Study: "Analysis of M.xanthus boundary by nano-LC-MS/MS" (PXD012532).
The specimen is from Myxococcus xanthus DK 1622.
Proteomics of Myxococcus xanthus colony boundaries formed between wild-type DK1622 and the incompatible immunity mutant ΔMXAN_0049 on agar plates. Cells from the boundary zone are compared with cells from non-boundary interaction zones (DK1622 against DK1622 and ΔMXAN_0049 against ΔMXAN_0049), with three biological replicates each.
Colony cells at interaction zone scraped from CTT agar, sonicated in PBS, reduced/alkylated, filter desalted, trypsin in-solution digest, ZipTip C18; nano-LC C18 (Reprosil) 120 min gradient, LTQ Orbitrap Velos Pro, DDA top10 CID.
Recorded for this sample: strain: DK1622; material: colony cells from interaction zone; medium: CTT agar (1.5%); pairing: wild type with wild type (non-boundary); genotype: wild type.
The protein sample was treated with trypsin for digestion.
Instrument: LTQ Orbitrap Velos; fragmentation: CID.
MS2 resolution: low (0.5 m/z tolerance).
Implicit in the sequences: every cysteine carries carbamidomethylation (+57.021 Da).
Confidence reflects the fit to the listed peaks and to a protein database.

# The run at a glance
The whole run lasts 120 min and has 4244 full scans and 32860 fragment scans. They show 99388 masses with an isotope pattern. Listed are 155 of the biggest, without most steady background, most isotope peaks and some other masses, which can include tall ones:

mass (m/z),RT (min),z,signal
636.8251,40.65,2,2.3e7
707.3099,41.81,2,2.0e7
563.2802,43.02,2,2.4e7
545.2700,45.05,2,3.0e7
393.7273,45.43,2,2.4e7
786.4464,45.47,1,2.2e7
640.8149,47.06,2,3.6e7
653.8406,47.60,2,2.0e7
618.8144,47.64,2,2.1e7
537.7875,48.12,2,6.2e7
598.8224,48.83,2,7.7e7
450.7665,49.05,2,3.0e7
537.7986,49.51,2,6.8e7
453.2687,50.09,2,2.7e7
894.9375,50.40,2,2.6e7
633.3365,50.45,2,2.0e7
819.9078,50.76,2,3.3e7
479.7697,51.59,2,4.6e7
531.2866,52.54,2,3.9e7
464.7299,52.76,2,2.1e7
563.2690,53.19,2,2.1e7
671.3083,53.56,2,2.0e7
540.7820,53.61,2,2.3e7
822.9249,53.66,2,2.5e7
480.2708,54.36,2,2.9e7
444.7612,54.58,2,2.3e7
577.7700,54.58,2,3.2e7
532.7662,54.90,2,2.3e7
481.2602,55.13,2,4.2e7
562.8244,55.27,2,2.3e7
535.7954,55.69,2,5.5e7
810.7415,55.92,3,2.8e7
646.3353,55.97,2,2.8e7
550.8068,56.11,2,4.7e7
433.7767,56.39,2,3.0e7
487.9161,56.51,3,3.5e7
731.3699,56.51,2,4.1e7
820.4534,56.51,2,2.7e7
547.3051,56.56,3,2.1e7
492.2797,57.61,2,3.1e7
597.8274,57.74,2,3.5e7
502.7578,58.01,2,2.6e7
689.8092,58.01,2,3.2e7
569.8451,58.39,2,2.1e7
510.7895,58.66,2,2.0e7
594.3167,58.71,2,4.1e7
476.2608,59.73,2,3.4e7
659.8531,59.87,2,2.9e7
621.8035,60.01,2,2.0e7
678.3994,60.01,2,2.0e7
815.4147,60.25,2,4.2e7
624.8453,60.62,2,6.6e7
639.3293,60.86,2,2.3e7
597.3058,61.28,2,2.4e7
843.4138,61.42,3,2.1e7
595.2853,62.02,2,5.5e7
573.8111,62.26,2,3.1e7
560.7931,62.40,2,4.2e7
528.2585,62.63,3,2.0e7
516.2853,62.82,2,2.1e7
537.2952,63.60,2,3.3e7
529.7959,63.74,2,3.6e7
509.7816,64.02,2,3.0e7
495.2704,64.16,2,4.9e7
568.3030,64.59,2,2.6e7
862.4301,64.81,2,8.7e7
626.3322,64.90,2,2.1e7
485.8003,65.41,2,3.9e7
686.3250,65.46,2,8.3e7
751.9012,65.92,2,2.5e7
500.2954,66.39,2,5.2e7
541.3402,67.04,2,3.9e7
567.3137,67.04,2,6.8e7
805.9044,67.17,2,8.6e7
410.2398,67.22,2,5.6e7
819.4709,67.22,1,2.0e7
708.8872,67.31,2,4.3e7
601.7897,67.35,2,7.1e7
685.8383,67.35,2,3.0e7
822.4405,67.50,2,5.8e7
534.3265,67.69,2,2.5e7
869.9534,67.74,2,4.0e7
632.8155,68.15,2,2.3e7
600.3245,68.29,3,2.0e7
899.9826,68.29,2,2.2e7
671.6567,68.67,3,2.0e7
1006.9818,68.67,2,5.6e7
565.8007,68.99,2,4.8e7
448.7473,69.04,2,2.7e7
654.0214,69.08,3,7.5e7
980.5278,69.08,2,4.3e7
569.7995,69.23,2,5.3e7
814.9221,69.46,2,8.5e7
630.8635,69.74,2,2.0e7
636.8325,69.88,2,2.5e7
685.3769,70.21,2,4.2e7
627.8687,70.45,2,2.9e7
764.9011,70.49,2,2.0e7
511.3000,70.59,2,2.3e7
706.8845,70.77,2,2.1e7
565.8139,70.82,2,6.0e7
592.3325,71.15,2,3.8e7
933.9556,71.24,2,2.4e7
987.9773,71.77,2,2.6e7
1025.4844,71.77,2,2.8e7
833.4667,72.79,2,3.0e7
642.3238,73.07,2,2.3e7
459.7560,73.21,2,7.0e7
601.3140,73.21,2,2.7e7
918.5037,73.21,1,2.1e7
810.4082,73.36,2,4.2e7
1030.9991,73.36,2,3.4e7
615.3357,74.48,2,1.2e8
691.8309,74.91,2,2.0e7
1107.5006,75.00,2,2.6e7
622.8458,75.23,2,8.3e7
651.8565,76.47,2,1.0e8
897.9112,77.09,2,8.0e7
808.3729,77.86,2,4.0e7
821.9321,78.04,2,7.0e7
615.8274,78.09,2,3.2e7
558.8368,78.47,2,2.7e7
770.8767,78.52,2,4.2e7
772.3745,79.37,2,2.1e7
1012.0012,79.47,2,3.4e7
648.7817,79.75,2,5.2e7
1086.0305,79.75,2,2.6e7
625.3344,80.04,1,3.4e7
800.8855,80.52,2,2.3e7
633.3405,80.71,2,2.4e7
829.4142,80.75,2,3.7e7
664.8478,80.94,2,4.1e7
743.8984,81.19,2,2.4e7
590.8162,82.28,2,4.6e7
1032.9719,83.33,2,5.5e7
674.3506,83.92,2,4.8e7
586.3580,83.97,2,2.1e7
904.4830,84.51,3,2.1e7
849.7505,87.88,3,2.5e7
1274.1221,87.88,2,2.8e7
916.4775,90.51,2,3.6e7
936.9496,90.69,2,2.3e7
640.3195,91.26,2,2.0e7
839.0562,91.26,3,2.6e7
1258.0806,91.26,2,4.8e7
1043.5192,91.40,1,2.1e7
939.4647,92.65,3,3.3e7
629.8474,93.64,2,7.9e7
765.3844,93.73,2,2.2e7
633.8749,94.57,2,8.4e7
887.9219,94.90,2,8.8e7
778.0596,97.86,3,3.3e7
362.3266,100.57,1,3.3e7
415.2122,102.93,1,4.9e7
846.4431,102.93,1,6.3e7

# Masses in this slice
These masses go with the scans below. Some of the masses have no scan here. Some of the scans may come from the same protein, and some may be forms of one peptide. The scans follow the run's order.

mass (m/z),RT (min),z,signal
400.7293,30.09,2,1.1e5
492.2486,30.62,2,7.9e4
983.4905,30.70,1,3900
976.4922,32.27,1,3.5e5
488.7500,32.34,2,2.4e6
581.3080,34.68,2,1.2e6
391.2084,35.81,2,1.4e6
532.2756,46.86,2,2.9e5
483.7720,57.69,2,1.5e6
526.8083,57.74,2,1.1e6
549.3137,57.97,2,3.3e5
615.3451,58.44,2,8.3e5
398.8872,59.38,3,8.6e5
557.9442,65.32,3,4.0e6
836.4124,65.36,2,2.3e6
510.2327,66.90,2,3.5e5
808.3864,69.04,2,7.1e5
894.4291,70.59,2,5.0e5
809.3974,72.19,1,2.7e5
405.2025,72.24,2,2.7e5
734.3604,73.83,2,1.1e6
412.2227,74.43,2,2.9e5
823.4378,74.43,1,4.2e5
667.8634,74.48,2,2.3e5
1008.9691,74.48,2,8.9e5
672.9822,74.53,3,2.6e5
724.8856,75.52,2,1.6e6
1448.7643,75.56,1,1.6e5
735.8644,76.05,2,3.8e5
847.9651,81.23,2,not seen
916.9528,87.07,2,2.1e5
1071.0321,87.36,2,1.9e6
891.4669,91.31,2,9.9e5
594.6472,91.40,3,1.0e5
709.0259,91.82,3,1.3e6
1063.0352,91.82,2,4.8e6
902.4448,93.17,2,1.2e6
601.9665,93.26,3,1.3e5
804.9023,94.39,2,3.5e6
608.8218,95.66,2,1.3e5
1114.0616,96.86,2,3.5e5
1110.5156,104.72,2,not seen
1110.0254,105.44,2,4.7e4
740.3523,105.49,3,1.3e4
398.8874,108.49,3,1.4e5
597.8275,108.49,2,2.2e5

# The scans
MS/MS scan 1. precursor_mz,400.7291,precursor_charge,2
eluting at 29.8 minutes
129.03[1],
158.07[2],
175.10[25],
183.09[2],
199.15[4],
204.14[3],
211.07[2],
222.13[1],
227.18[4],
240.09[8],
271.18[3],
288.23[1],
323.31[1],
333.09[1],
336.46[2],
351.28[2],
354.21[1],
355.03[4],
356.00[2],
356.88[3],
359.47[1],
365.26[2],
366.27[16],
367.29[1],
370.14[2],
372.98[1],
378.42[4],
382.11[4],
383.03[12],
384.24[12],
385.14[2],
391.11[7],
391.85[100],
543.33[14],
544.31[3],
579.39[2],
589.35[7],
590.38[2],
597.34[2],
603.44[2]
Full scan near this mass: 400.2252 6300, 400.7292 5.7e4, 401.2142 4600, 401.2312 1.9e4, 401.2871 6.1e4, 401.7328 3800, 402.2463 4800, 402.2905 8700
Possible sequences:
1. EKPLEGK (confidence 95%)
Protein: Co-chaperonin GroES (groES, Q1D2S2)
Identified fragments: {"y2": 204.14, "b2-18": 240.09, "y6^2": 336.46, "b3": 355.03, "precursor-18^2": 391.85, "y5": 543.33, "y5 13C": 544.31, "b5": 597.34}

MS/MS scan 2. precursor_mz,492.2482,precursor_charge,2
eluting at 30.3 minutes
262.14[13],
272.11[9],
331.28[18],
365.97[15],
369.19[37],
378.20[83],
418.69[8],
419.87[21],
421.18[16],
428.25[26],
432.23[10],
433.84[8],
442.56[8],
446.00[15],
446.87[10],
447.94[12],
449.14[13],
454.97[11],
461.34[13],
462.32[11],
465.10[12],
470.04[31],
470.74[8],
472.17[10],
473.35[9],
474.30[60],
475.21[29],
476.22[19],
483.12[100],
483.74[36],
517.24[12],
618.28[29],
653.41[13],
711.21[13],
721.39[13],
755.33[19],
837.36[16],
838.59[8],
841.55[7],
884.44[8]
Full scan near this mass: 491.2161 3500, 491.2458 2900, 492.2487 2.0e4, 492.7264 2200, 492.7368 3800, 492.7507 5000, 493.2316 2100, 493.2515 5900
Possible sequences:
1. VEHTADGVR (confidence 99%)
Protein: Dihydrolipoyl dehydrogenase (lpdA, Q1D4M9)
Identified fragments: {"y3": 331.28, "b3": 365.97, "y7-18^2": 369.19, "y7^2": 378.20, "y4-18": 428.25, "y8^2": 442.56, "y4": 446.00, "b4-18": 449.14, "precursor-18^2": 483.12, "y5": 517.24, "y6": 618.28, "b6": 653.41, "y7": 755.33, "y8": 884.44}

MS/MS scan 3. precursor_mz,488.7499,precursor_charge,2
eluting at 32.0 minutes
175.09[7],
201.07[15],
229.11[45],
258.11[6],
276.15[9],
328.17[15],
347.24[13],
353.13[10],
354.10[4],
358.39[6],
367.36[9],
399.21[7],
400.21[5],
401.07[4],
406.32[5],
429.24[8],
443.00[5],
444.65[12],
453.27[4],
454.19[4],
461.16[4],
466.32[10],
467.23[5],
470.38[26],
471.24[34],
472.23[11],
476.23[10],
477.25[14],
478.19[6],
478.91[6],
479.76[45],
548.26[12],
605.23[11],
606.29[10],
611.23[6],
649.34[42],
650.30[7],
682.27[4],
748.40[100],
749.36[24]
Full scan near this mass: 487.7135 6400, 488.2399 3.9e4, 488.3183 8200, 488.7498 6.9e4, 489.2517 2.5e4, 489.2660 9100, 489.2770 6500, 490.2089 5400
Possible sequences:
1. VEVTAADGSK (confidence 99%)
Protein: Dihydrolipoyl dehydrogenase (lpdA, Q1D4M9)
Identified fragments: {"a2": 201.07, "b2": 229.11, "b3": 328.17, "y4": 406.32, "b4": 429.24, "y5": 477.25, "precursor-18^2": 479.76, "y6": 548.26, "y7": 649.34, "y7 13C": 650.30, "y8": 748.40, "y8 13C": 749.36}

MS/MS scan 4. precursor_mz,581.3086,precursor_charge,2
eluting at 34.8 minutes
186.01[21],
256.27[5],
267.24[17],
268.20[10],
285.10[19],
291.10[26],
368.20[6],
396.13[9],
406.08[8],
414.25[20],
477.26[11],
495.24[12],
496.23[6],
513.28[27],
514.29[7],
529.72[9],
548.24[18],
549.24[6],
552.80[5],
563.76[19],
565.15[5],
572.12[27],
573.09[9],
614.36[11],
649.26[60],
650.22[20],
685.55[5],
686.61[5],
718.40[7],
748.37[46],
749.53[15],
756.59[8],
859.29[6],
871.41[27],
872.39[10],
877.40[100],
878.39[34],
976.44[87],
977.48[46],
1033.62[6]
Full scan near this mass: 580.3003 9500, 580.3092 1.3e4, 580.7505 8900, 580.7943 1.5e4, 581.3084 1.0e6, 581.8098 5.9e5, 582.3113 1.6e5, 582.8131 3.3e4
Against scan 3, the neutral mass is about 185.12 Da heavier. Shared peaks include scan 3's y4, y5, y6, y7 and y8. Shifted by that mass: that scan's b2 to 414.25 (b4 here), b3 to 513.28 (b5 here), b4 to 614.36 (b6 here).
Possible sequences:
1. GKVEVTAADGSK (confidence 99%)
Protein: Dihydrolipoyl dehydrogenase (lpdA, Q1D4M9)
Identified fragments: {"b2": 186.01, "b3-18": 267.24, "b3": 285.10, "y3": 291.10, "b4-18": 396.13, "y4": 406.08, "b4": 414.25, "y5": 477.26, "b5-18": 495.24, "b5": 513.28, "b5 13C": 514.29, "y6": 548.24, "y6 13C": 549.24, "y11^2": 552.80, "precursor-18^2": 572.12, "b6": 614.36, "y7": 649.26, "y7 13C": 650.22, "b7": 685.55, "y8": 748.37, "y8 13C": 749.53, "b8": 756.59, "y9-18": 859.29, "b9": 871.41, "b9 13C": 872.39, "y9": 877.40, "y9 13C": 878.39, "y10": 976.44, "y10 13C": 977.48}

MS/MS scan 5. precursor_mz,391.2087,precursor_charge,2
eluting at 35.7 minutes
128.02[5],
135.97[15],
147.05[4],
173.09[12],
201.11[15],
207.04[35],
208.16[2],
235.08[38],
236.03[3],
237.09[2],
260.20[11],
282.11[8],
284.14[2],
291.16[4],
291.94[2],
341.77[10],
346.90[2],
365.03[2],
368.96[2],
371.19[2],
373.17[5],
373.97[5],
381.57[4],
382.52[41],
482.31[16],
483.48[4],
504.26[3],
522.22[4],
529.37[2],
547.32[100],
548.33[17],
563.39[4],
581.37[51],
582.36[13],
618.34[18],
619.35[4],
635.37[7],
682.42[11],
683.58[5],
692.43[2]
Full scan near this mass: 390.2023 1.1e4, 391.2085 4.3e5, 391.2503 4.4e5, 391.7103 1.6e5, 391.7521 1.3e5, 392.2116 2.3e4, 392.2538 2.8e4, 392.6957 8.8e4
Possible sequences:
1. YAGTEIK (confidence 75%)
Protein: Co-chaperonin GroES (groES, Q1D2S2), if the peptide is right
Identified fragments: {"y1": 147.05, "a2": 207.04, "b2": 235.08, "y2": 260.20, "y3-18": 371.19, "precursor-18^2": 382.52, "b5-18": 504.26, "b5": 522.22, "y5-18": 529.37, "y5": 547.32, "y5 13C": 548.33, "y6": 618.34, "y6 13C": 619.35, "b6": 635.37}

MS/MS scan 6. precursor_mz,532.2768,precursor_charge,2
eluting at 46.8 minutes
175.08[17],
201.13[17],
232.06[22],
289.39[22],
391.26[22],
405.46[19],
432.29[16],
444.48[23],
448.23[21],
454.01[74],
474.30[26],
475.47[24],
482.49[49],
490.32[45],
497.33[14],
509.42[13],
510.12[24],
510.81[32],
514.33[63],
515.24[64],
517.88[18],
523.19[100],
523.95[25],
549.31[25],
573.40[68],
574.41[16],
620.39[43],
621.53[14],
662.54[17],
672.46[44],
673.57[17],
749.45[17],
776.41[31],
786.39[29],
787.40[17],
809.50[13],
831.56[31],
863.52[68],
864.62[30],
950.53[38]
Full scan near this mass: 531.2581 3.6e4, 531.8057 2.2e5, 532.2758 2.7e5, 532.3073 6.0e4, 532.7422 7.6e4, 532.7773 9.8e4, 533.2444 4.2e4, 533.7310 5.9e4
Possible sequences:
1. ISNEATGMIK (confidence 99%)
Protein: Dihydrolipoyl dehydrogenase (lpdA, Q1D4M9)
Identified fragments: {"b2": 201.13, "y3": 391.26, "y8^2": 432.29, "y4": 448.23, "b5-18": 497.33, "b5": 515.24, "precursor-18^2": 523.19, "y5": 549.31, "y6": 620.39, "y6 13C": 621.53, "y7": 749.45, "b8-18": 786.39, "y8": 863.52, "y8 13C": 864.62, "y9": 950.53}

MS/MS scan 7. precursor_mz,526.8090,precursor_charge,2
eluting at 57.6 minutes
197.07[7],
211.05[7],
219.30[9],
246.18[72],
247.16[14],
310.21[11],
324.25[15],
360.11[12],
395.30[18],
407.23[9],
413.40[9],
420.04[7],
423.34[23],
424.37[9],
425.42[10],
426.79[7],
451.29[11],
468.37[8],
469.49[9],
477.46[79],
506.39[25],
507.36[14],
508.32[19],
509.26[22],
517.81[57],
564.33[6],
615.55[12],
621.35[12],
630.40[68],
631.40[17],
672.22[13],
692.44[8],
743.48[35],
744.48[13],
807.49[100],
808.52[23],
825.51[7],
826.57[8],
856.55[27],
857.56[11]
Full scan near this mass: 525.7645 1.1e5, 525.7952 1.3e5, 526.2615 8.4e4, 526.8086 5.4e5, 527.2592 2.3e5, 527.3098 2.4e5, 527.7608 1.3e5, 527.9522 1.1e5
Possible sequences:
1. VPLLTPADAR (confidence 99%)
Protein: Phosphoglucomutase/phosphomannomutase (MXAN_5717, Q1D0G8)
Identified fragments: {"b2": 197.07, "y2": 246.18, "b3": 310.21, "a4": 395.30, "b4": 423.34, "b4 13C": 424.37, "y9-18^2": 468.37, "y9^2": 477.46, "b5-18": 506.39, "precursor-18^2": 517.81, "b6": 621.35, "y6": 630.40, "y6 13C": 631.40, "b7": 692.44, "y7": 743.48, "y7 13C": 744.48, "b8": 807.49, "b8 13C": 808.52, "y8": 856.55, "y8 13C": 857.56}

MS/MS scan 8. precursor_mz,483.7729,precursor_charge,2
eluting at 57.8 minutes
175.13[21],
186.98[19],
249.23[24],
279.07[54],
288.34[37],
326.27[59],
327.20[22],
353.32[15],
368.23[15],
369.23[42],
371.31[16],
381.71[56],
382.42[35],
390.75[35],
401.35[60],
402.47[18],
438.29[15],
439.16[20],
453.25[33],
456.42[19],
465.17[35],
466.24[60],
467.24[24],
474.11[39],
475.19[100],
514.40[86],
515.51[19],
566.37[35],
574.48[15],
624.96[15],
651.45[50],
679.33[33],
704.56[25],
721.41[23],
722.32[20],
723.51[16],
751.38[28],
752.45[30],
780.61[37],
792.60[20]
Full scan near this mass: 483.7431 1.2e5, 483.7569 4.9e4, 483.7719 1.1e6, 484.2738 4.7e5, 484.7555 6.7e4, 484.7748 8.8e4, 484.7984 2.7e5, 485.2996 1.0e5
Possible sequences:
1. GEEHLILR (confidence 99%)
Protein: Co-chaperonin GroES (groES, Q1D2S2)
Identified fragments: {"y1": 175.13, "y2": 288.34, "y5^2": 326.27, "y6^2": 390.75, "y3": 401.35, "y3 13C": 402.47, "b4": 453.25, "precursor-18^2": 475.19, "y4": 514.40, "y4 13C": 515.51, "b5": 566.37, "y5": 651.45, "b6": 679.33, "y6": 780.61, "b7": 792.60}

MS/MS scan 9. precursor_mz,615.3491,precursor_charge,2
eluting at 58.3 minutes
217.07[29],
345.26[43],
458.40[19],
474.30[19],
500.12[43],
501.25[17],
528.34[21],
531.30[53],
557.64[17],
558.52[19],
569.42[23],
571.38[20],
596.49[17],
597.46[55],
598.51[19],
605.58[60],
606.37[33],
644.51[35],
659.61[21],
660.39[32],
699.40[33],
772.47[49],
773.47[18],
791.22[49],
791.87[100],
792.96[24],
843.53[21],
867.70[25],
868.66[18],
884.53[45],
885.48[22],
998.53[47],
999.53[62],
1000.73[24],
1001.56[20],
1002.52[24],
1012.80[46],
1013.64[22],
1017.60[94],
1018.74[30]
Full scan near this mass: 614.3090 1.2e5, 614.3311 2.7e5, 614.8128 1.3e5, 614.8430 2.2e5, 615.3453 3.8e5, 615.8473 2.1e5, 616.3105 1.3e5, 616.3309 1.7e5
Possible sequences:
1. IVSSAQLGDIAR (confidence 99%)
Protein: Phosphoglucomutase/phosphomannomutase (MXAN_5717, Q1D0G8)
Identified fragments: {"b5": 458.40, "y4": 474.30, "y5": 531.30, "b6-17": 569.42, "y6": 644.51, "b7": 699.40, "y7": 772.47, "y7 13C": 773.47, "y8": 843.53, "y10": 1017.60, "y10 13C": 1018.74}

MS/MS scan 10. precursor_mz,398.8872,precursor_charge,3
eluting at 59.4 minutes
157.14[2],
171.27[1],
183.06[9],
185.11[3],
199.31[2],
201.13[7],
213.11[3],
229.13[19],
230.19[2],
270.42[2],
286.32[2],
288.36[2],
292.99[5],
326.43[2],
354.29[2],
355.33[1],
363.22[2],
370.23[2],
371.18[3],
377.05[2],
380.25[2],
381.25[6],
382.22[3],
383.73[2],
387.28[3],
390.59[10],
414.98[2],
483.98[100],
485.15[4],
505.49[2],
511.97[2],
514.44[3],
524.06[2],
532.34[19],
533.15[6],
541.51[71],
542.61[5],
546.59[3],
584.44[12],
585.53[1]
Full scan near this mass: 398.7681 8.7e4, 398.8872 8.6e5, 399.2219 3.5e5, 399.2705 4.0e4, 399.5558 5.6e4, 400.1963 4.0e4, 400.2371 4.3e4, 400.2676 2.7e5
Compared with scan 8, the neutral mass is about 228.11 Da heavier. The peaks in common include that scan's y2, y4 and y6^2.
Possible sequences:
1. LDGEEHLILR (confidence 99%)
Protein: Co-chaperonin GroES (groES, Q1D2S2)
Identified fragments: {"b2": 229.13, "b3": 286.32, "y2": 288.36, "y6^2": 390.59, "y8^2": 483.98, "y4": 514.44, "y9-18^2": 532.34, "y9^2": 541.51}

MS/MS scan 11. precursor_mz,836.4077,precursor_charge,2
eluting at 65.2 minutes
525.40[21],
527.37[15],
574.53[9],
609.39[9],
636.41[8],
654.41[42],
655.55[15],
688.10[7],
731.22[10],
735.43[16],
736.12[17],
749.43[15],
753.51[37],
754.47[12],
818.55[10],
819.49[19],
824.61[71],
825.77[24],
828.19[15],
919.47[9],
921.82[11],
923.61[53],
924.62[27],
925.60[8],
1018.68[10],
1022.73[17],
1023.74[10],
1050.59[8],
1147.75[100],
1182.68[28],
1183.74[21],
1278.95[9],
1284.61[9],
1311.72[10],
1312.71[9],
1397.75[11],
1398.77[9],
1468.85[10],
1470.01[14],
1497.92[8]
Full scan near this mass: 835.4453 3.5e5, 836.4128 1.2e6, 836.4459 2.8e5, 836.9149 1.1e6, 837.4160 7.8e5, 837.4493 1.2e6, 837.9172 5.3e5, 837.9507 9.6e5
Possible sequences:
1. MASAECVVAVEHIAGK (confidence 99%)
Protein: Dihydrolipoyl dehydrogenase (lpdA, Q1D4M9)
Identified fragments: {"y5": 525.40, "y6-18": 636.41, "y6": 654.41, "y6 13C": 655.55, "b7": 749.43, "y7": 753.51, "y7 13C": 754.47, "y8": 824.61, "y8 13C": 825.77, "b9": 919.47, "y9": 923.61, "y9 13C": 924.62, "b10": 1018.68, "y10": 1022.73, "y10 13C": 1023.74, "b11": 1147.75, "y11": 1182.68, "y11 13C": 1183.74, "b12": 1284.61, "y12": 1311.72, "y12 13C": 1312.71, "b13": 1397.75, "b13 13C": 1398.77, "b14": 1468.85}

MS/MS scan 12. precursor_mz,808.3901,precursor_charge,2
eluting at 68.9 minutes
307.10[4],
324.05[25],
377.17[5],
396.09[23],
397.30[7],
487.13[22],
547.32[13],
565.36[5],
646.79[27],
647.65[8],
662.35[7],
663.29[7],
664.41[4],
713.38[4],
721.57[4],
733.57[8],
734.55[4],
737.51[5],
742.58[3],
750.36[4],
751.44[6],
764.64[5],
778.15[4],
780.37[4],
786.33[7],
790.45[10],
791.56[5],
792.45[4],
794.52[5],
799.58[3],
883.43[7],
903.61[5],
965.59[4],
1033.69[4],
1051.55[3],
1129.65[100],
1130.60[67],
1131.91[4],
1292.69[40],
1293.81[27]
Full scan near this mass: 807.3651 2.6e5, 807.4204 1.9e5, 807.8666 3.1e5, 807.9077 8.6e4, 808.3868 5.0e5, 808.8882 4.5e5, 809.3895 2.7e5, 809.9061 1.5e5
Possible sequences:
1. YCYPEVASVGLTEK (confidence 99%)
Protein: Dihydrolipoyl dehydrogenase (lpdA, Q1D4M9)
Identified fragments: {"b2": 324.05, "y3": 377.17, "b3": 487.13, "y5": 547.32, "y11^2": 565.36, "y12^2": 646.79, "b5": 713.38, "y7": 733.57, "y7 13C": 734.55, "y8-18": 786.33, "b6-18": 794.52, "precursor-18^2": 799.58, "b7": 883.43, "y9": 903.61, "b9-18": 1051.55, "y11": 1129.65, "y11 13C": 1130.60, "y12": 1292.69, "y12 13C": 1293.81}

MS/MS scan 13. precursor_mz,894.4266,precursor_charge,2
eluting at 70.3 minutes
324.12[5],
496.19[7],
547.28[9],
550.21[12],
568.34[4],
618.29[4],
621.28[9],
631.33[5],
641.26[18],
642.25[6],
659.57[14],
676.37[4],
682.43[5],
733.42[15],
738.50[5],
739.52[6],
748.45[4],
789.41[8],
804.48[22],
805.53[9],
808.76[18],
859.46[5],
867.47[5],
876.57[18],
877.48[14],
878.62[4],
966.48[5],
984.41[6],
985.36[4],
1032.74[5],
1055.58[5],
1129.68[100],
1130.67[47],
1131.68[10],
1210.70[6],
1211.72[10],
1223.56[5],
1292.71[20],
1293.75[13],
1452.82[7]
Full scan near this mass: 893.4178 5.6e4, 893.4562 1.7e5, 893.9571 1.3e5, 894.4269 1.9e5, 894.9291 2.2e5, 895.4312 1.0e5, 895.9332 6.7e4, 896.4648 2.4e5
Relative to scan 12, this peptide measures about 172.07 Da heavier. Shared peaks include that scan's y5, y7, y11 and y12. Shifted by that mass: scan 12's b2 to 496.19 (b4 here), b7 to 1055.58 (b9 here).
Possible sequences:
1. ATYCYPEVASVGLTEK (confidence 99%)
Protein: Dihydrolipoyl dehydrogenase (lpdA, Q1D4M9)
Identified fragments: {"b4": 496.19, "y5": 547.28, "a5": 631.33, "b5-18": 641.26, "y7": 733.42, "y8": 804.48, "y8 13C": 805.53, "y14^2": 808.76, "b7-18": 867.47, "b8-18": 966.48, "b8": 984.41, "b8 13C": 985.36, "y10": 1032.74, "b9": 1055.58, "y11": 1129.68, "y11 13C": 1130.67, "b11-18": 1223.56, "y12": 1292.71, "y12 13C": 1293.75, "y13": 1452.82}

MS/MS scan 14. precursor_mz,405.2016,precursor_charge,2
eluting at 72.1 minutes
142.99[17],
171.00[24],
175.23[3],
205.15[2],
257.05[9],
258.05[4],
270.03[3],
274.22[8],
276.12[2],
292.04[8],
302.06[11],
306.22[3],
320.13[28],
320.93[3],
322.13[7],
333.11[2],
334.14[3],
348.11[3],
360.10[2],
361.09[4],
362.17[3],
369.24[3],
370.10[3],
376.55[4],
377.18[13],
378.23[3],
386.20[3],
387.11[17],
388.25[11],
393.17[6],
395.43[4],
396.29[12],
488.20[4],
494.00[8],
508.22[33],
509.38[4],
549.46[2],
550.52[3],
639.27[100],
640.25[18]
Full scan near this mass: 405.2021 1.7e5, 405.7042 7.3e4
Possible sequences:
1. GIMDAFR (confidence 99%)
Protein: Phosphoglucomutase/phosphomannomutase (MXAN_5717, Q1D0G8)
Identified fragments: {"a2": 142.99, "b2": 171.00, "a3": 274.22, "b3": 302.06, "y5^2": 320.13, "y2": 322.13, "y6^2": 377.18, "y3": 393.17, "precursor-18^2": 396.29, "b5": 488.20, "y4": 508.22, "y4 13C": 509.38, "y5": 639.27, "y5 13C": 640.25}

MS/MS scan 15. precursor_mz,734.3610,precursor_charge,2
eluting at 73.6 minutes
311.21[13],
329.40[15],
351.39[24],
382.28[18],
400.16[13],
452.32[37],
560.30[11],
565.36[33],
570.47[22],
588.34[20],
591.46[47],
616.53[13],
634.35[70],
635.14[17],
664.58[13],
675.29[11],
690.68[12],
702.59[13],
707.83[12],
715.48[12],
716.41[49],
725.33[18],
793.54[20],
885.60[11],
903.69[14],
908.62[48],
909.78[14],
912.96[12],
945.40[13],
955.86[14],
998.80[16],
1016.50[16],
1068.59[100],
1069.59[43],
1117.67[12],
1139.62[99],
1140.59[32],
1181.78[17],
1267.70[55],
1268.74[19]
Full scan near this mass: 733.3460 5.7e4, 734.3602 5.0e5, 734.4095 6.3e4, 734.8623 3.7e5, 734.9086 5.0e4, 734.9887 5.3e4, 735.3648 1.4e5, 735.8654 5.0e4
Possible sequences:
1. SLGAACDEVLTGFK (confidence 99%)
Protein: Phosphoglucomutase/phosphomannomutase (MXAN_5717, Q1D0G8)
Identified fragments: {"b4-18": 311.21, "b4": 329.40, "y3": 351.39, "b5-18": 382.28, "b5": 400.16, "y4": 452.32, "b6": 560.30, "y5": 565.36, "y10^2": 570.47, "y12^2": 634.35, "y6": 664.58, "b7": 675.29, "precursor-18^2": 725.33, "y7": 793.54, "b9-18": 885.60, "b9": 903.69, "y8": 908.62, "y8 13C": 909.78, "b10": 1016.50, "y9": 1068.59, "y9 13C": 1069.59, "b11": 1117.67, "y10": 1139.62, "y10 13C": 1140.59, "y12": 1267.70, "y12 13C": 1268.74}

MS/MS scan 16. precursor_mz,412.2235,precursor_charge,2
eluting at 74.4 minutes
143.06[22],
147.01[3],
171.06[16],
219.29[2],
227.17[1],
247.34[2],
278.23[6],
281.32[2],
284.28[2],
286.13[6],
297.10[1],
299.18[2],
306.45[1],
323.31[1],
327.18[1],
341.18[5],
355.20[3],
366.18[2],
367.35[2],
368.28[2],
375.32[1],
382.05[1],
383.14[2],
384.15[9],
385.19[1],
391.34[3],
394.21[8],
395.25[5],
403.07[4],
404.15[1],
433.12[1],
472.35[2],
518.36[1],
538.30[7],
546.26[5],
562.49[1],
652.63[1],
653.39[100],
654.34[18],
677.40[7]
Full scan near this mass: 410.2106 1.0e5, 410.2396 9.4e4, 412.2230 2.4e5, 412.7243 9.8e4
Possible sequences:
1. GIDFLMK (confidence 99%)
Protein: Dihydrolipoyl dehydrogenase (lpdA, Q1D4M9)
Identified fragments: {"a2": 143.06, "y1": 147.01, "b2": 171.06, "y2": 278.23, "b3": 286.13, "y6^2": 384.15, "y3": 391.34, "y4": 538.30, "b5": 546.26, "y5": 653.39, "y5 13C": 654.34, "b6": 677.40}

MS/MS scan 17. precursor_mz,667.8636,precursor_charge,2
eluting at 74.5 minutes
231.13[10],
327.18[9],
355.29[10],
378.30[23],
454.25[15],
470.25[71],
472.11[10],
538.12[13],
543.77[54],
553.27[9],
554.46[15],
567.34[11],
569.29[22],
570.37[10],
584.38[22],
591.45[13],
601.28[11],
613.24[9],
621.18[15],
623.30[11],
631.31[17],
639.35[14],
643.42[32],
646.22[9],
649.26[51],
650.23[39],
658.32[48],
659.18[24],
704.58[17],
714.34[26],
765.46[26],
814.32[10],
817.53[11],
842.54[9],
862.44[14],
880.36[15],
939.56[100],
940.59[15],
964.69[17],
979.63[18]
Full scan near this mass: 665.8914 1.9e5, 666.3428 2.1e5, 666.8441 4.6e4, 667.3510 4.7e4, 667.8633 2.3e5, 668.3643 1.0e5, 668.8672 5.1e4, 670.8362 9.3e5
Possible sequences:
1. FTFPGAAGAQVIR (confidence 90%)
Protein: Phosphoglucomutase/phosphomannomutase (MXAN_5717, Q1D0G8)
Identified fragments: {"b2-18": 231.13, "b3-18": 378.30, "y10^2": 470.25, "y11^2": 543.77, "y5-17": 569.29, "y5-17 13C": 570.37, "b6": 621.18, "y6": 643.42, "y7": 714.34, "y9": 842.54, "y10": 939.56, "y10 13C": 940.59}

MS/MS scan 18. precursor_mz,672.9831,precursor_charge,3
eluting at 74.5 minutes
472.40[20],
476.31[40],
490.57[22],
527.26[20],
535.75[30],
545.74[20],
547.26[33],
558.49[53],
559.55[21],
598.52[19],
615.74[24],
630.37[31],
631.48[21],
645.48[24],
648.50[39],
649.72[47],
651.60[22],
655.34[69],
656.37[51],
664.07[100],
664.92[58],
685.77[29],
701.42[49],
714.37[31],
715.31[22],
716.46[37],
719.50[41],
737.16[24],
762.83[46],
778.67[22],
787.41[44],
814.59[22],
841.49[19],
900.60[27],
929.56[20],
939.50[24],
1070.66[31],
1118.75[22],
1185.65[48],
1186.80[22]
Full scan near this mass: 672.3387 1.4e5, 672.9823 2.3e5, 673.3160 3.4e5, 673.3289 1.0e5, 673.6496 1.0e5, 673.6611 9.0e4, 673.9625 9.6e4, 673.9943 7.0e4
Possible sequences:
1. FPNPEEPGAMDLATATAER (confidence 99%)
Protein: Phosphoglucomutase/phosphomannomutase (MXAN_5717, Q1D0G8)
Identified fragments: {"y4": 476.31, "b10^2": 535.75, "y5": 547.26, "y6": 648.50, "b12^2": 649.72, "b13^2": 685.77, "b6": 714.37, "y7": 719.50, "y8-18": 814.59, "y9-18": 929.56, "b9": 939.50, "b10": 1070.66, "b11": 1185.65, "b11 13C": 1186.80}

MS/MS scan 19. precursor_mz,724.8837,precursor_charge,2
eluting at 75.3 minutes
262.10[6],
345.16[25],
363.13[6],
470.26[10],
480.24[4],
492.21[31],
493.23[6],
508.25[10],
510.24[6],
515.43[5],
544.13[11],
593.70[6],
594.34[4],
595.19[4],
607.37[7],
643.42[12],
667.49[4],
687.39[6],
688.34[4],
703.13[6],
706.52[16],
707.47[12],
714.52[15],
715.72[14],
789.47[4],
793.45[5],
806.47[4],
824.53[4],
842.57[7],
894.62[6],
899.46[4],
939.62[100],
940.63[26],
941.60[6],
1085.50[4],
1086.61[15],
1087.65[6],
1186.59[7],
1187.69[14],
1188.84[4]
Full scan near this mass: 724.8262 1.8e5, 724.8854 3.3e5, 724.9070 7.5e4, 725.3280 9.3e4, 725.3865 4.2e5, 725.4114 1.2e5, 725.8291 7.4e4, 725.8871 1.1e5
Against scan 17, the neutral mass is about 114.04 Da heavier. Recurring here: that scan's y6, y7, y9, y10, y10^2 and y11^2.
Possible sequences:
1. NFTFPGAAGAQVIR (confidence 99%)
Protein: Phosphoglucomutase/phosphomannomutase (MXAN_5717, Q1D0G8)
Identified fragments: {"b2": 262.10, "b3-18": 345.16, "b3": 363.13, "y10^2": 470.26, "b4-18": 492.21, "b4": 510.24, "y4": 515.43, "y11^2": 544.13, "y12^2": 594.34, "b5": 607.37, "y6": 643.42, "y7": 714.52, "b8-17": 789.47, "b8": 806.47, "y9-18": 824.53, "y9": 842.57, "y10": 939.62, "y10 13C": 940.63, "y11": 1086.61, "y11 13C": 1087.65, "y12": 1187.69, "y12 13C": 1188.84}

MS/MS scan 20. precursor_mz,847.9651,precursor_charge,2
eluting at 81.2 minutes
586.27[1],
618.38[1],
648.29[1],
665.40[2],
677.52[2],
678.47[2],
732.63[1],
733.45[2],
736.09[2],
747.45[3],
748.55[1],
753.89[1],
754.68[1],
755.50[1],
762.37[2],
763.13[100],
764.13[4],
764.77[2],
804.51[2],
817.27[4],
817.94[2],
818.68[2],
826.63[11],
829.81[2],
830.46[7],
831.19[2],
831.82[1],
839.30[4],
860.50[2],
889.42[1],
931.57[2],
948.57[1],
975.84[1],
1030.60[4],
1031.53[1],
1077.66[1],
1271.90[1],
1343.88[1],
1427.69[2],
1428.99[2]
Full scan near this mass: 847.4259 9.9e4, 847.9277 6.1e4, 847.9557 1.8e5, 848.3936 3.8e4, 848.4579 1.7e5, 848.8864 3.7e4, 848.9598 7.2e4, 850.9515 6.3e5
Possible sequences:
1. GLPPSNVVALELESGGR (confidence 90%)
Protein: Phosphoglucomutase/phosphomannomutase (MXAN_5717, Q1D0G8)
Identified fragments: {"y6": 618.38, "b7": 665.40, "y15^2": 763.13, "y8": 860.50, "y10": 1030.60, "y10 13C": 1031.53, "b11": 1077.66, "y14": 1427.69}

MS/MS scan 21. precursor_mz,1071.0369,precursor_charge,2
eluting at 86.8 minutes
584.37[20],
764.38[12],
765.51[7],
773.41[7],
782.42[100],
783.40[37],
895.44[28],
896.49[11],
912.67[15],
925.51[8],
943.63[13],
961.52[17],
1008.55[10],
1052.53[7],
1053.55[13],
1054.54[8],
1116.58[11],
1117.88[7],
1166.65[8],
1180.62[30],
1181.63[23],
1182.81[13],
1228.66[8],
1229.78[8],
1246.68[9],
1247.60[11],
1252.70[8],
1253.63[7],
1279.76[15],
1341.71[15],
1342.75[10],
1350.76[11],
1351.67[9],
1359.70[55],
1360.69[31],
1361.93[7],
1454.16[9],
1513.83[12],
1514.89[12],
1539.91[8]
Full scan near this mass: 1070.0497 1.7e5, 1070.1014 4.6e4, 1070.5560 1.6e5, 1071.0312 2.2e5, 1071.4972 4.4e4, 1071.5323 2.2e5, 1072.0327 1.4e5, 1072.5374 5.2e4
Possible sequences:
1. TSEPNVYAVGDIIPTPM(ox)LAH (confidence 80%)
2. TSEPNVYAVGDIIPTPMLAH(ox) (confidence 5%)
These differ only in where the modification sits.
Protein: Dihydrolipoyl dehydrogenase (lpdA, Q1D4M9)
Identified fragments, taking the likeliest candidate: {"y5": 584.37, "y7-18": 764.38, "y7-18 13C": 765.51, "b7-18": 773.41, "y7": 782.42, "y7 13C": 783.40, "y8": 895.44, "y8 13C": 896.49, "y17^2": 912.67, "b9-18": 943.63, "b9": 961.52, "y9": 1008.55, "b11-17": 1116.58, "y11": 1180.62, "y11 13C": 1181.63, "b12-18": 1228.66, "b12-18 13C": 1229.78, "b12": 1246.68, "y12": 1279.76, "b13-18": 1341.71, "b13-18 13C": 1342.75, "y13": 1350.76, "y13 13C": 1351.67, "b13": 1359.70, "b13 13C": 1360.69, "y14": 1513.83, "y14 13C": 1514.89, "b15-18": 1539.91}

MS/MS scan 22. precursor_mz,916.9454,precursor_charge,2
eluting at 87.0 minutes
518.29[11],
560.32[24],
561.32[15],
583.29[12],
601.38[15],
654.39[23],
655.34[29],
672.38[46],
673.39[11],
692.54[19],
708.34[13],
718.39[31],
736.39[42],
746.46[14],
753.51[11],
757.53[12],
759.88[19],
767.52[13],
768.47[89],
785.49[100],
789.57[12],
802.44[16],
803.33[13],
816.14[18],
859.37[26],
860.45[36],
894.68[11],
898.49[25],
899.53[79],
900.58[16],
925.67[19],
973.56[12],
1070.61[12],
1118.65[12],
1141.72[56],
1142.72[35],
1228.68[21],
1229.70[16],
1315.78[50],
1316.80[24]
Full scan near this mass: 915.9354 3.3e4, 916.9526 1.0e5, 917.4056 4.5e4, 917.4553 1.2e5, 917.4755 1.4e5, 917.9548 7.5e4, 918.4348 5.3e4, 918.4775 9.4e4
Possible sequences:
1. FGVDVSSPAINWPNAMK (confidence 99%)
Protein: Dihydrolipoyl dehydrogenase (lpdA, Q1D4M9)
Identified fragments: {"b5": 518.29, "y5": 560.32, "y6": 746.46, "b8": 789.57, "y7 or b9": 860.45, "y8 or b10": 973.56, "b11-17": 1070.61, "y10": 1141.72, "y10 13C": 1142.72, "y11": 1228.68, "y11 13C": 1229.70, "y12": 1315.78, "y12 13C": 1316.80}

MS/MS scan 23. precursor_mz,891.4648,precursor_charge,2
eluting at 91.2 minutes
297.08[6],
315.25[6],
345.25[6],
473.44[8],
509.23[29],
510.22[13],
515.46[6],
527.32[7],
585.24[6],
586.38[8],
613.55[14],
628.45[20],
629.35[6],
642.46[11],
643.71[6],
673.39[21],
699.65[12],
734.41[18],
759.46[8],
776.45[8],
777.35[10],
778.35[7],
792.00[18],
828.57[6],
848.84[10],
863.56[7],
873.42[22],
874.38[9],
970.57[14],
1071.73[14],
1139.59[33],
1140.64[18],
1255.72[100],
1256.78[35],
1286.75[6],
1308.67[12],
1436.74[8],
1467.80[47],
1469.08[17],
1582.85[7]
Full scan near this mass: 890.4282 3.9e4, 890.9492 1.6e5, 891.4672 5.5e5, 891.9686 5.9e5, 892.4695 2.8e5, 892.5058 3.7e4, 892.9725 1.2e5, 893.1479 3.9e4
Possible sequences:
1. QADPDPSTAAELAALLAK (confidence 99%)
Protein: Phosphoglucomutase/phosphomannomutase (MXAN_5717, Q1D0G8)
Identified fragments: {"b3-18": 297.08, "b3": 315.25, "b5-18": 509.23, "y5": 515.46, "y6": 586.38, "y13^2": 628.45, "y7": 699.65, "y15^2": 734.41, "y16^2": 792.00, "y8": 828.57, "y10": 970.57, "y11": 1071.73, "y13": 1255.72, "y13 13C": 1256.78, "y15": 1467.80, "y16": 1582.85}

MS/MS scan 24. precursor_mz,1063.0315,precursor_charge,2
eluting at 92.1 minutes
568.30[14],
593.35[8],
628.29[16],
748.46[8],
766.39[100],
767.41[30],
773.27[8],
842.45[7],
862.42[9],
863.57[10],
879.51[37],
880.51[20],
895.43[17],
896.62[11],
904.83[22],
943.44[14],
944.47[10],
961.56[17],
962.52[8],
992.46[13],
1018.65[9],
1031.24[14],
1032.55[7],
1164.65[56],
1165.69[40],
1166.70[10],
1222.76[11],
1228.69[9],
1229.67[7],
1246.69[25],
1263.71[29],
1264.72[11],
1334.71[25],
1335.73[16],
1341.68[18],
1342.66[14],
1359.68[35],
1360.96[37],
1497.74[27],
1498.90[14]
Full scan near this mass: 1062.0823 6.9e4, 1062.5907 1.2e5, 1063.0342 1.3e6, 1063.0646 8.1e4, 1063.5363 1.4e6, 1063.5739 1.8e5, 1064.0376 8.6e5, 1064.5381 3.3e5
Possible sequences:
1. TSEPNVYAVGDIIPTPMLAH (confidence 99%)
Protein: Dihydrolipoyl dehydrogenase (lpdA, Q1D4M9)
Identified fragments: {"y5": 568.30, "b6": 628.29, "y7-18": 748.46, "y7": 766.39, "y7 13C": 767.41, "b7-18": 773.27, "b8": 862.42, "y8": 879.51, "y8 13C": 880.51, "y17-18^2": 895.43, "y17^2": 904.83, "b9-18": 943.44, "b9": 961.56, "b9 13C": 962.52, "y9": 992.46, "y11": 1164.65, "y11 13C": 1165.69, "b12-18": 1228.69, "b12": 1246.69, "y12": 1263.71, "y12 13C": 1264.72, "y13": 1334.71, "y13 13C": 1335.73, "b13-18": 1341.68, "b13": 1359.68, "y14": 1497.74, "y14 13C": 1498.90}

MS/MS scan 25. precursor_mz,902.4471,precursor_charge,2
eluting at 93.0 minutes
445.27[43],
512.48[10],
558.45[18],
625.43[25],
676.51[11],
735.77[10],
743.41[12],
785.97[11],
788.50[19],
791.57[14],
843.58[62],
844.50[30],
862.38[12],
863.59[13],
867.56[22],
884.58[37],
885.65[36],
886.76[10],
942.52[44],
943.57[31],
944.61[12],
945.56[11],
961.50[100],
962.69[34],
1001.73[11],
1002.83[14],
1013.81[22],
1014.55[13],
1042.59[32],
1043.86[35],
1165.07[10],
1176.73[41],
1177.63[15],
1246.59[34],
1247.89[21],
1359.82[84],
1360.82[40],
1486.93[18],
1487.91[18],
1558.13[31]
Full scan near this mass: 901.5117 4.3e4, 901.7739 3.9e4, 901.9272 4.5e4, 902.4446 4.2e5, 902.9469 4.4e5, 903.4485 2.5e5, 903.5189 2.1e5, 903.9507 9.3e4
Relative to scan 24, the neutral mass is about 321.17 Da lighter. Recurring here: scan 24's b8, b9, b12 and b13. Moved by the same mass: that scan's y7 to 445.27 (y4 here), y8 to 558.45 (y5 here), y11 to 843.58 (y8 here), y12 to 942.52 (y9 here), y13 to 1013.81 (y10 here).
Possible sequences:
1. TSEPNVYAVGDIIPTPM (confidence 99%)
Protein: Dihydrolipoyl dehydrogenase (lpdA, Q1D4M9)
Identified fragments: {"y4": 445.27, "b5-17": 512.48, "y5": 558.45, "b7": 791.57, "y8": 843.58, "b8": 862.38, "y9": 942.52, "y9 13C": 943.57, "b9": 961.50, "b9 13C": 962.69, "b10-17": 1001.73, "y10": 1013.81, "y11": 1176.73, "y11 13C": 1177.63, "b12": 1246.59, "b13": 1359.82, "b13 13C": 1360.82, "y14": 1486.93, "y14 13C": 1487.91, "b15": 1558.13}

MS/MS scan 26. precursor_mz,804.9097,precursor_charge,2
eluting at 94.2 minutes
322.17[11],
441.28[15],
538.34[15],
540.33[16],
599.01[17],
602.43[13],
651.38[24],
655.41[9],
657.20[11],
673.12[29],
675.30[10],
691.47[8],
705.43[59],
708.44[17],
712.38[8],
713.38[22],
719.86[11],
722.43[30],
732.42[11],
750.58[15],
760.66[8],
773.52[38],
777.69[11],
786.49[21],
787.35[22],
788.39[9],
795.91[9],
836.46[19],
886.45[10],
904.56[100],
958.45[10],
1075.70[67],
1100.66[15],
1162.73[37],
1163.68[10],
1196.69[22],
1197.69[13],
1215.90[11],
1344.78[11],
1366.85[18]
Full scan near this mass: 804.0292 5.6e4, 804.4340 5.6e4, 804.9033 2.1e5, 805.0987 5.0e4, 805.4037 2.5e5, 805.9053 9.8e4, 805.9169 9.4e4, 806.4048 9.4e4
Possible sequences:
1. LEGFSPDIVLTDFR (confidence 90%)
Protein: Response regulator (MXAN_5505, Q1D125)
Identified fragments: {"y2": 322.17, "y4": 538.34, "y5": 651.38, "y11^2": 655.41, "y6-18": 732.42, "y6": 750.58, "precursor-18^2": 795.91, "b9": 958.45, "y9": 1075.70, "y10": 1162.73, "y10 13C": 1163.68, "y12": 1366.85}

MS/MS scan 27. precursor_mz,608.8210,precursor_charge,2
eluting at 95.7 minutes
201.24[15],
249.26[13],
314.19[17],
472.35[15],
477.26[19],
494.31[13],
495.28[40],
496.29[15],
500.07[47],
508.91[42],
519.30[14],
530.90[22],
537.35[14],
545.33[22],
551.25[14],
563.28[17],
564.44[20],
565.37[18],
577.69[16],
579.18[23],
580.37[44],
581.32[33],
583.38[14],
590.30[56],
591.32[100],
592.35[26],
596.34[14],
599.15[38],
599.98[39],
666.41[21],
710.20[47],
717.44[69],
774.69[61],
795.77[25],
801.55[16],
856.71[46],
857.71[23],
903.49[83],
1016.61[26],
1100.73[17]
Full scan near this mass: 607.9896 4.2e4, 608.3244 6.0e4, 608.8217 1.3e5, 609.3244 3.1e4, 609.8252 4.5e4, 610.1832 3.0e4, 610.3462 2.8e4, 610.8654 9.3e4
Possible sequences:
1. SLLWTAELFH (confidence 99%)
Protein: Dihydrolipoyl dehydrogenase (lpdA, Q1D4M9)
Identified fragments: {"b2": 201.24, "b3": 314.19, "a4": 472.35, "y8^2": 508.91, "y4": 545.33, "b5-18": 583.38, "precursor-18^2": 599.98, "y6": 717.44, "b7": 801.55, "y7": 903.49, "y8": 1016.61}

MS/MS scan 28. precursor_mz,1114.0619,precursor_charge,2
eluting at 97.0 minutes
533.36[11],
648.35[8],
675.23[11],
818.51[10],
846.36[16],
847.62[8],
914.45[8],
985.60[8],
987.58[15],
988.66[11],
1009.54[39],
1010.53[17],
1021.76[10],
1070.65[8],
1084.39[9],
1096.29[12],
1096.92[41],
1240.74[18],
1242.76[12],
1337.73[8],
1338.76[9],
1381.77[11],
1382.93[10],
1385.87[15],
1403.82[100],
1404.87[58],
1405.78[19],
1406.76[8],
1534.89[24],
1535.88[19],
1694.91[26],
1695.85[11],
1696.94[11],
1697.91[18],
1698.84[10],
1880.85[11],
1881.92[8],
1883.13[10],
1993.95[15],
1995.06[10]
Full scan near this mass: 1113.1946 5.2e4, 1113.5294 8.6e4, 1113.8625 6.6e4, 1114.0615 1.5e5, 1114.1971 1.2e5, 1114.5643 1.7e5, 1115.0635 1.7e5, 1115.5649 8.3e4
Possible sequences: unassigned

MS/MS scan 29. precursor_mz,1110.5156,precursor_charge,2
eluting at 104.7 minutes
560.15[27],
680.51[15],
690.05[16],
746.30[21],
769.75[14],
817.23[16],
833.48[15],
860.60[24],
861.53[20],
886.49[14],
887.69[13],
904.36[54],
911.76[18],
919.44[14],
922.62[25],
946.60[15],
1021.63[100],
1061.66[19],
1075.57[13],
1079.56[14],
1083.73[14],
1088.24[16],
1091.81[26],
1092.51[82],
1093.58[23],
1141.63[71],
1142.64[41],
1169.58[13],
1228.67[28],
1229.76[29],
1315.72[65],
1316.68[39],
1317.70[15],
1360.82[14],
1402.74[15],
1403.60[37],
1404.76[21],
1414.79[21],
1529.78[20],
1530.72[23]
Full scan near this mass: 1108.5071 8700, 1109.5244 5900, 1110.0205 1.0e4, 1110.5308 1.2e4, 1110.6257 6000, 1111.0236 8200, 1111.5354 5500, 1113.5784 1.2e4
Possible sequences:
1. EAADFGVDVSSPAIN(deam)WPNAMK (confidence 35%)
2. EAADFGVDVSSPAINWPNAMK selected as M+1 (confidence 10%)
The extra dalton could be deamidation or an isotope peak.
Protein: Dihydrolipoyl dehydrogenase (lpdA, Q1D4M9), if the peptide is right
Identified fragments, taking the likeliest candidate: {"y5": 560.15, "y6": 746.30, "b9-18": 886.49, "b9": 904.36, "b13-18": 1228.67, "y11": 1229.76, "y12": 1316.68, "y12 13C": 1317.70, "y14": 1530.72}

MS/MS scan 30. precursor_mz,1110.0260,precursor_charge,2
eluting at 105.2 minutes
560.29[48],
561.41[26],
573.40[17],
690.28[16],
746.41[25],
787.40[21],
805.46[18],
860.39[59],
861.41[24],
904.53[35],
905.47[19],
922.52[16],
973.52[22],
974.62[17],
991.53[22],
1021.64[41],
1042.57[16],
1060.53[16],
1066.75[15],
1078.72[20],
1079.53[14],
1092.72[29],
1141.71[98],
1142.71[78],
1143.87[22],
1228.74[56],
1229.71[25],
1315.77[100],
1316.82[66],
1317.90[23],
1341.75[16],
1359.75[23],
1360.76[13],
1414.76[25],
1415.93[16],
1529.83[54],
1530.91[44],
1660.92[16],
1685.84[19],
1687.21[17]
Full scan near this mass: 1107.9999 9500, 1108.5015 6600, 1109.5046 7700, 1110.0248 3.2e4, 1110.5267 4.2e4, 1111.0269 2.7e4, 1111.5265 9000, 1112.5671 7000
Relative to scan 22, this peptide measures about 386.16 Da heavier. The peaks in common include that scan's y5, y6, y10, y11 and y12. Moved by the same mass: that scan's b5 to 904.53 (b9 here).
Possible sequences:
1. EAADFGVDVSSPAINWPNAMK (confidence 99%)
Protein: Dihydrolipoyl dehydrogenase (lpdA, Q1D4M9)
Identified fragments: {"y5": 560.29, "b6-18": 573.40, "b7": 690.28, "y6": 746.41, "b8-18": 787.40, "b8": 805.46, "y7": 860.39, "y7 13C": 861.41, "b9": 904.53, "b9 13C": 905.47, "y8 or b10-18": 973.52, "b10": 991.53, "b11-18": 1060.53, "y10": 1141.71, "y10 13C": 1142.71, "y11": 1228.74, "y11 13C": 1229.71, "y12": 1315.77, "y12 13C": 1316.82, "b14-18": 1341.75, "b14": 1359.75, "b14 13C": 1360.76, "y13": 1414.76, "y13 13C": 1415.93, "y14": 1529.83, "y14 13C": 1530.91, "y16": 1685.84}

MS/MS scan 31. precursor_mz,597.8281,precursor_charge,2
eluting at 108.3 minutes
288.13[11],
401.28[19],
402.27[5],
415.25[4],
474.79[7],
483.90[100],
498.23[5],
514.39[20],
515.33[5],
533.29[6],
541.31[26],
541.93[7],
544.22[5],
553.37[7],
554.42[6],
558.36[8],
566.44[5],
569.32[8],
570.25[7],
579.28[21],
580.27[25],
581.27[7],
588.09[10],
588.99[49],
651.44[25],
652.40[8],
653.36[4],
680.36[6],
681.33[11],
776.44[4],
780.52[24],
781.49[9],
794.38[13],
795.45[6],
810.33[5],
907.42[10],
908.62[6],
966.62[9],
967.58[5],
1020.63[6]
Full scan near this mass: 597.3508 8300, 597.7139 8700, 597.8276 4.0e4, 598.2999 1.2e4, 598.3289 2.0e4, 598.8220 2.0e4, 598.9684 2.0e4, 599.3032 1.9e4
Same neutral mass as scan 10, at another charge, but 49 min later. Recurring here: that scan's y2, y4, y8^2 and y9^2.
Possible sequences:
1. LDGEEHLILR (confidence 99%)
Protein: Co-chaperonin GroES (groES, Q1D2S2)
Identified fragments: {"y2": 288.13, "y3": 401.28, "y3 13C": 402.27, "b4": 415.25, "y8-18^2": 474.79, "y8^2": 483.90, "y4": 514.39, "y4 13C": 515.33, "y9^2": 541.31, "b5": 544.22, "precursor-18^2": 588.99, "y5": 651.44, "y5 13C": 652.40, "b6": 681.33, "b7-18": 776.44, "y6": 780.52, "y6 13C": 781.49, "b7": 794.38, "b7 13C": 795.45, "b8": 907.42, "y8": 966.62, "y8 13C": 967.58, "b9": 1020.63}

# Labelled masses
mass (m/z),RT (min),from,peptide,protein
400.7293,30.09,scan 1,EKPLEGK,groES
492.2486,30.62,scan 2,VEHTADGVR,lpdA
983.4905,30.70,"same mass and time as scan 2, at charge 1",VEHTADGVR,lpdA
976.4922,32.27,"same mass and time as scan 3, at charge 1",VEVTAADGSK,lpdA
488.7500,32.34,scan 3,VEVTAADGSK,lpdA
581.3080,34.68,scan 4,GKVEVTAADGSK,lpdA
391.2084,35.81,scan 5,YAGTEIK (uncertain),"groES, if the peptide is right"
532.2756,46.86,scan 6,ISNEATGMIK,lpdA
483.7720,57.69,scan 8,GEEHLILR,groES
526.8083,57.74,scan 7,VPLLTPADAR,Phosphoglucomutase/phosphomannomutase (Q1D0G8)
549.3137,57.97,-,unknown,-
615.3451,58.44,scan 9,IVSSAQLGDIAR,Phosphoglucomutase/phosphomannomutase (Q1D0G8)
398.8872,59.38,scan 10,LDGEEHLILR,groES
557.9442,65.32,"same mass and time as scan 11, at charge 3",MASAECVVAVEHIAGK,lpdA
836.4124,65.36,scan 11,MASAECVVAVEHIAGK,lpdA
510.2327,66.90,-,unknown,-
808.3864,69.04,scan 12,YCYPEVASVGLTEK,lpdA
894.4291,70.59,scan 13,ATYCYPEVASVGLTEK,lpdA
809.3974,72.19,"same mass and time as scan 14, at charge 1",GIMDAFR,Phosphoglucomutase/phosphomannomutase (Q1D0G8)
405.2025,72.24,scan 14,GIMDAFR,Phosphoglucomutase/phosphomannomutase (Q1D0G8)
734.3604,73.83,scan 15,SLGAACDEVLTGFK,Phosphoglucomutase/phosphomannomutase (Q1D0G8)
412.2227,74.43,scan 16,GIDFLMK,lpdA
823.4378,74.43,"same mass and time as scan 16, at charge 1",GIDFLMK,lpdA
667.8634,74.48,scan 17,FTFPGAAGAQVIR,Phosphoglucomutase/phosphomannomutase (Q1D0G8)
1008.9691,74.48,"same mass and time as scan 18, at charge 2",FPNPEEPGAMDLATATAER,Phosphoglucomutase/phosphomannomutase (Q1D0G8)
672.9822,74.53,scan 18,FPNPEEPGAMDLATATAER,Phosphoglucomutase/phosphomannomutase (Q1D0G8)
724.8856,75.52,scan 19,NFTFPGAAGAQVIR,Phosphoglucomutase/phosphomannomutase (Q1D0G8)
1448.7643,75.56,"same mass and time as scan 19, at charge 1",NFTFPGAAGAQVIR,Phosphoglucomutase/phosphomannomutase (Q1D0G8)
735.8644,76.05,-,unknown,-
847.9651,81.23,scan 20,GLPPSNVVALELESGGR,Phosphoglucomutase/phosphomannomutase (Q1D0G8)
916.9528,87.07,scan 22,FGVDVSSPAINWPNAMK,lpdA
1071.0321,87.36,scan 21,TSEPNVYAVGDIIPTPM(ox)LAH (site uncertain),lpdA
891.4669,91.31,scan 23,QADPDPSTAAELAALLAK,Phosphoglucomutase/phosphomannomutase (Q1D0G8)
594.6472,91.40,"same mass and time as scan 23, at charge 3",QADPDPSTAAELAALLAK,Phosphoglucomutase/phosphomannomutase (Q1D0G8)
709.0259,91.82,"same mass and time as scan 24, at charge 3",TSEPNVYAVGDIIPTPMLAH,lpdA
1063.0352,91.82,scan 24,TSEPNVYAVGDIIPTPMLAH,lpdA
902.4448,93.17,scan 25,TSEPNVYAVGDIIPTPM,lpdA
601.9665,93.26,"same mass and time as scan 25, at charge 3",TSEPNVYAVGDIIPTPM,lpdA
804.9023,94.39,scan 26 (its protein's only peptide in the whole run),LEGFSPDIVLTDFR,Response regulator (Q1D125) (rests on one peptide)
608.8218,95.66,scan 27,SLLWTAELFH,lpdA
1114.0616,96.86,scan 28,unknown,-
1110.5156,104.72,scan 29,EAADFGVDVSSPAIN(deam)WPNAMK (only a guess),"lpdA, if the peptide is right"
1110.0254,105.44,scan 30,EAADFGVDVSSPAINWPNAMK,lpdA
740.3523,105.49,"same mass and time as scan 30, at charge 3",EAADFGVDVSSPAINWPNAMK,lpdA
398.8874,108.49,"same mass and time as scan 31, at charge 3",LDGEEHLILR,groES
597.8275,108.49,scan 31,LDGEEHLILR,groES

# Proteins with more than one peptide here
- Scans 1, 8, 10 and 31: 3 peptides of Co-chaperonin GroES (groES, Q1D2S2). These scans cover residues 33-39 and 77-86 of its 96 residues. Scan 5 may belong here too.
- Scans 2, 3, 4, 6, 11, 12, 13, 16, 21, 22, 24, 25, 27 and 30: 13 peptides of Dihydrolipoyl dehydrogenase (lpdA, Q1D4M9). These scans cover residues 53-62, 66-86, 98-104, 121-132, 241-249, 301-336, 349-364 and 388-397 of its 465 residues. Scan 29 may belong here too.
- Scans 7, 9, 14, 15, 17, 18, 19, 20 and 23: 9 peptides of Phosphoglucomutase/phosphomannomutase (MXAN_5717, Q1D0G8). These scans cover residues 15-32, 190-199, 277-295, 354-379, 458-478 and 502-518 of its 575 residues.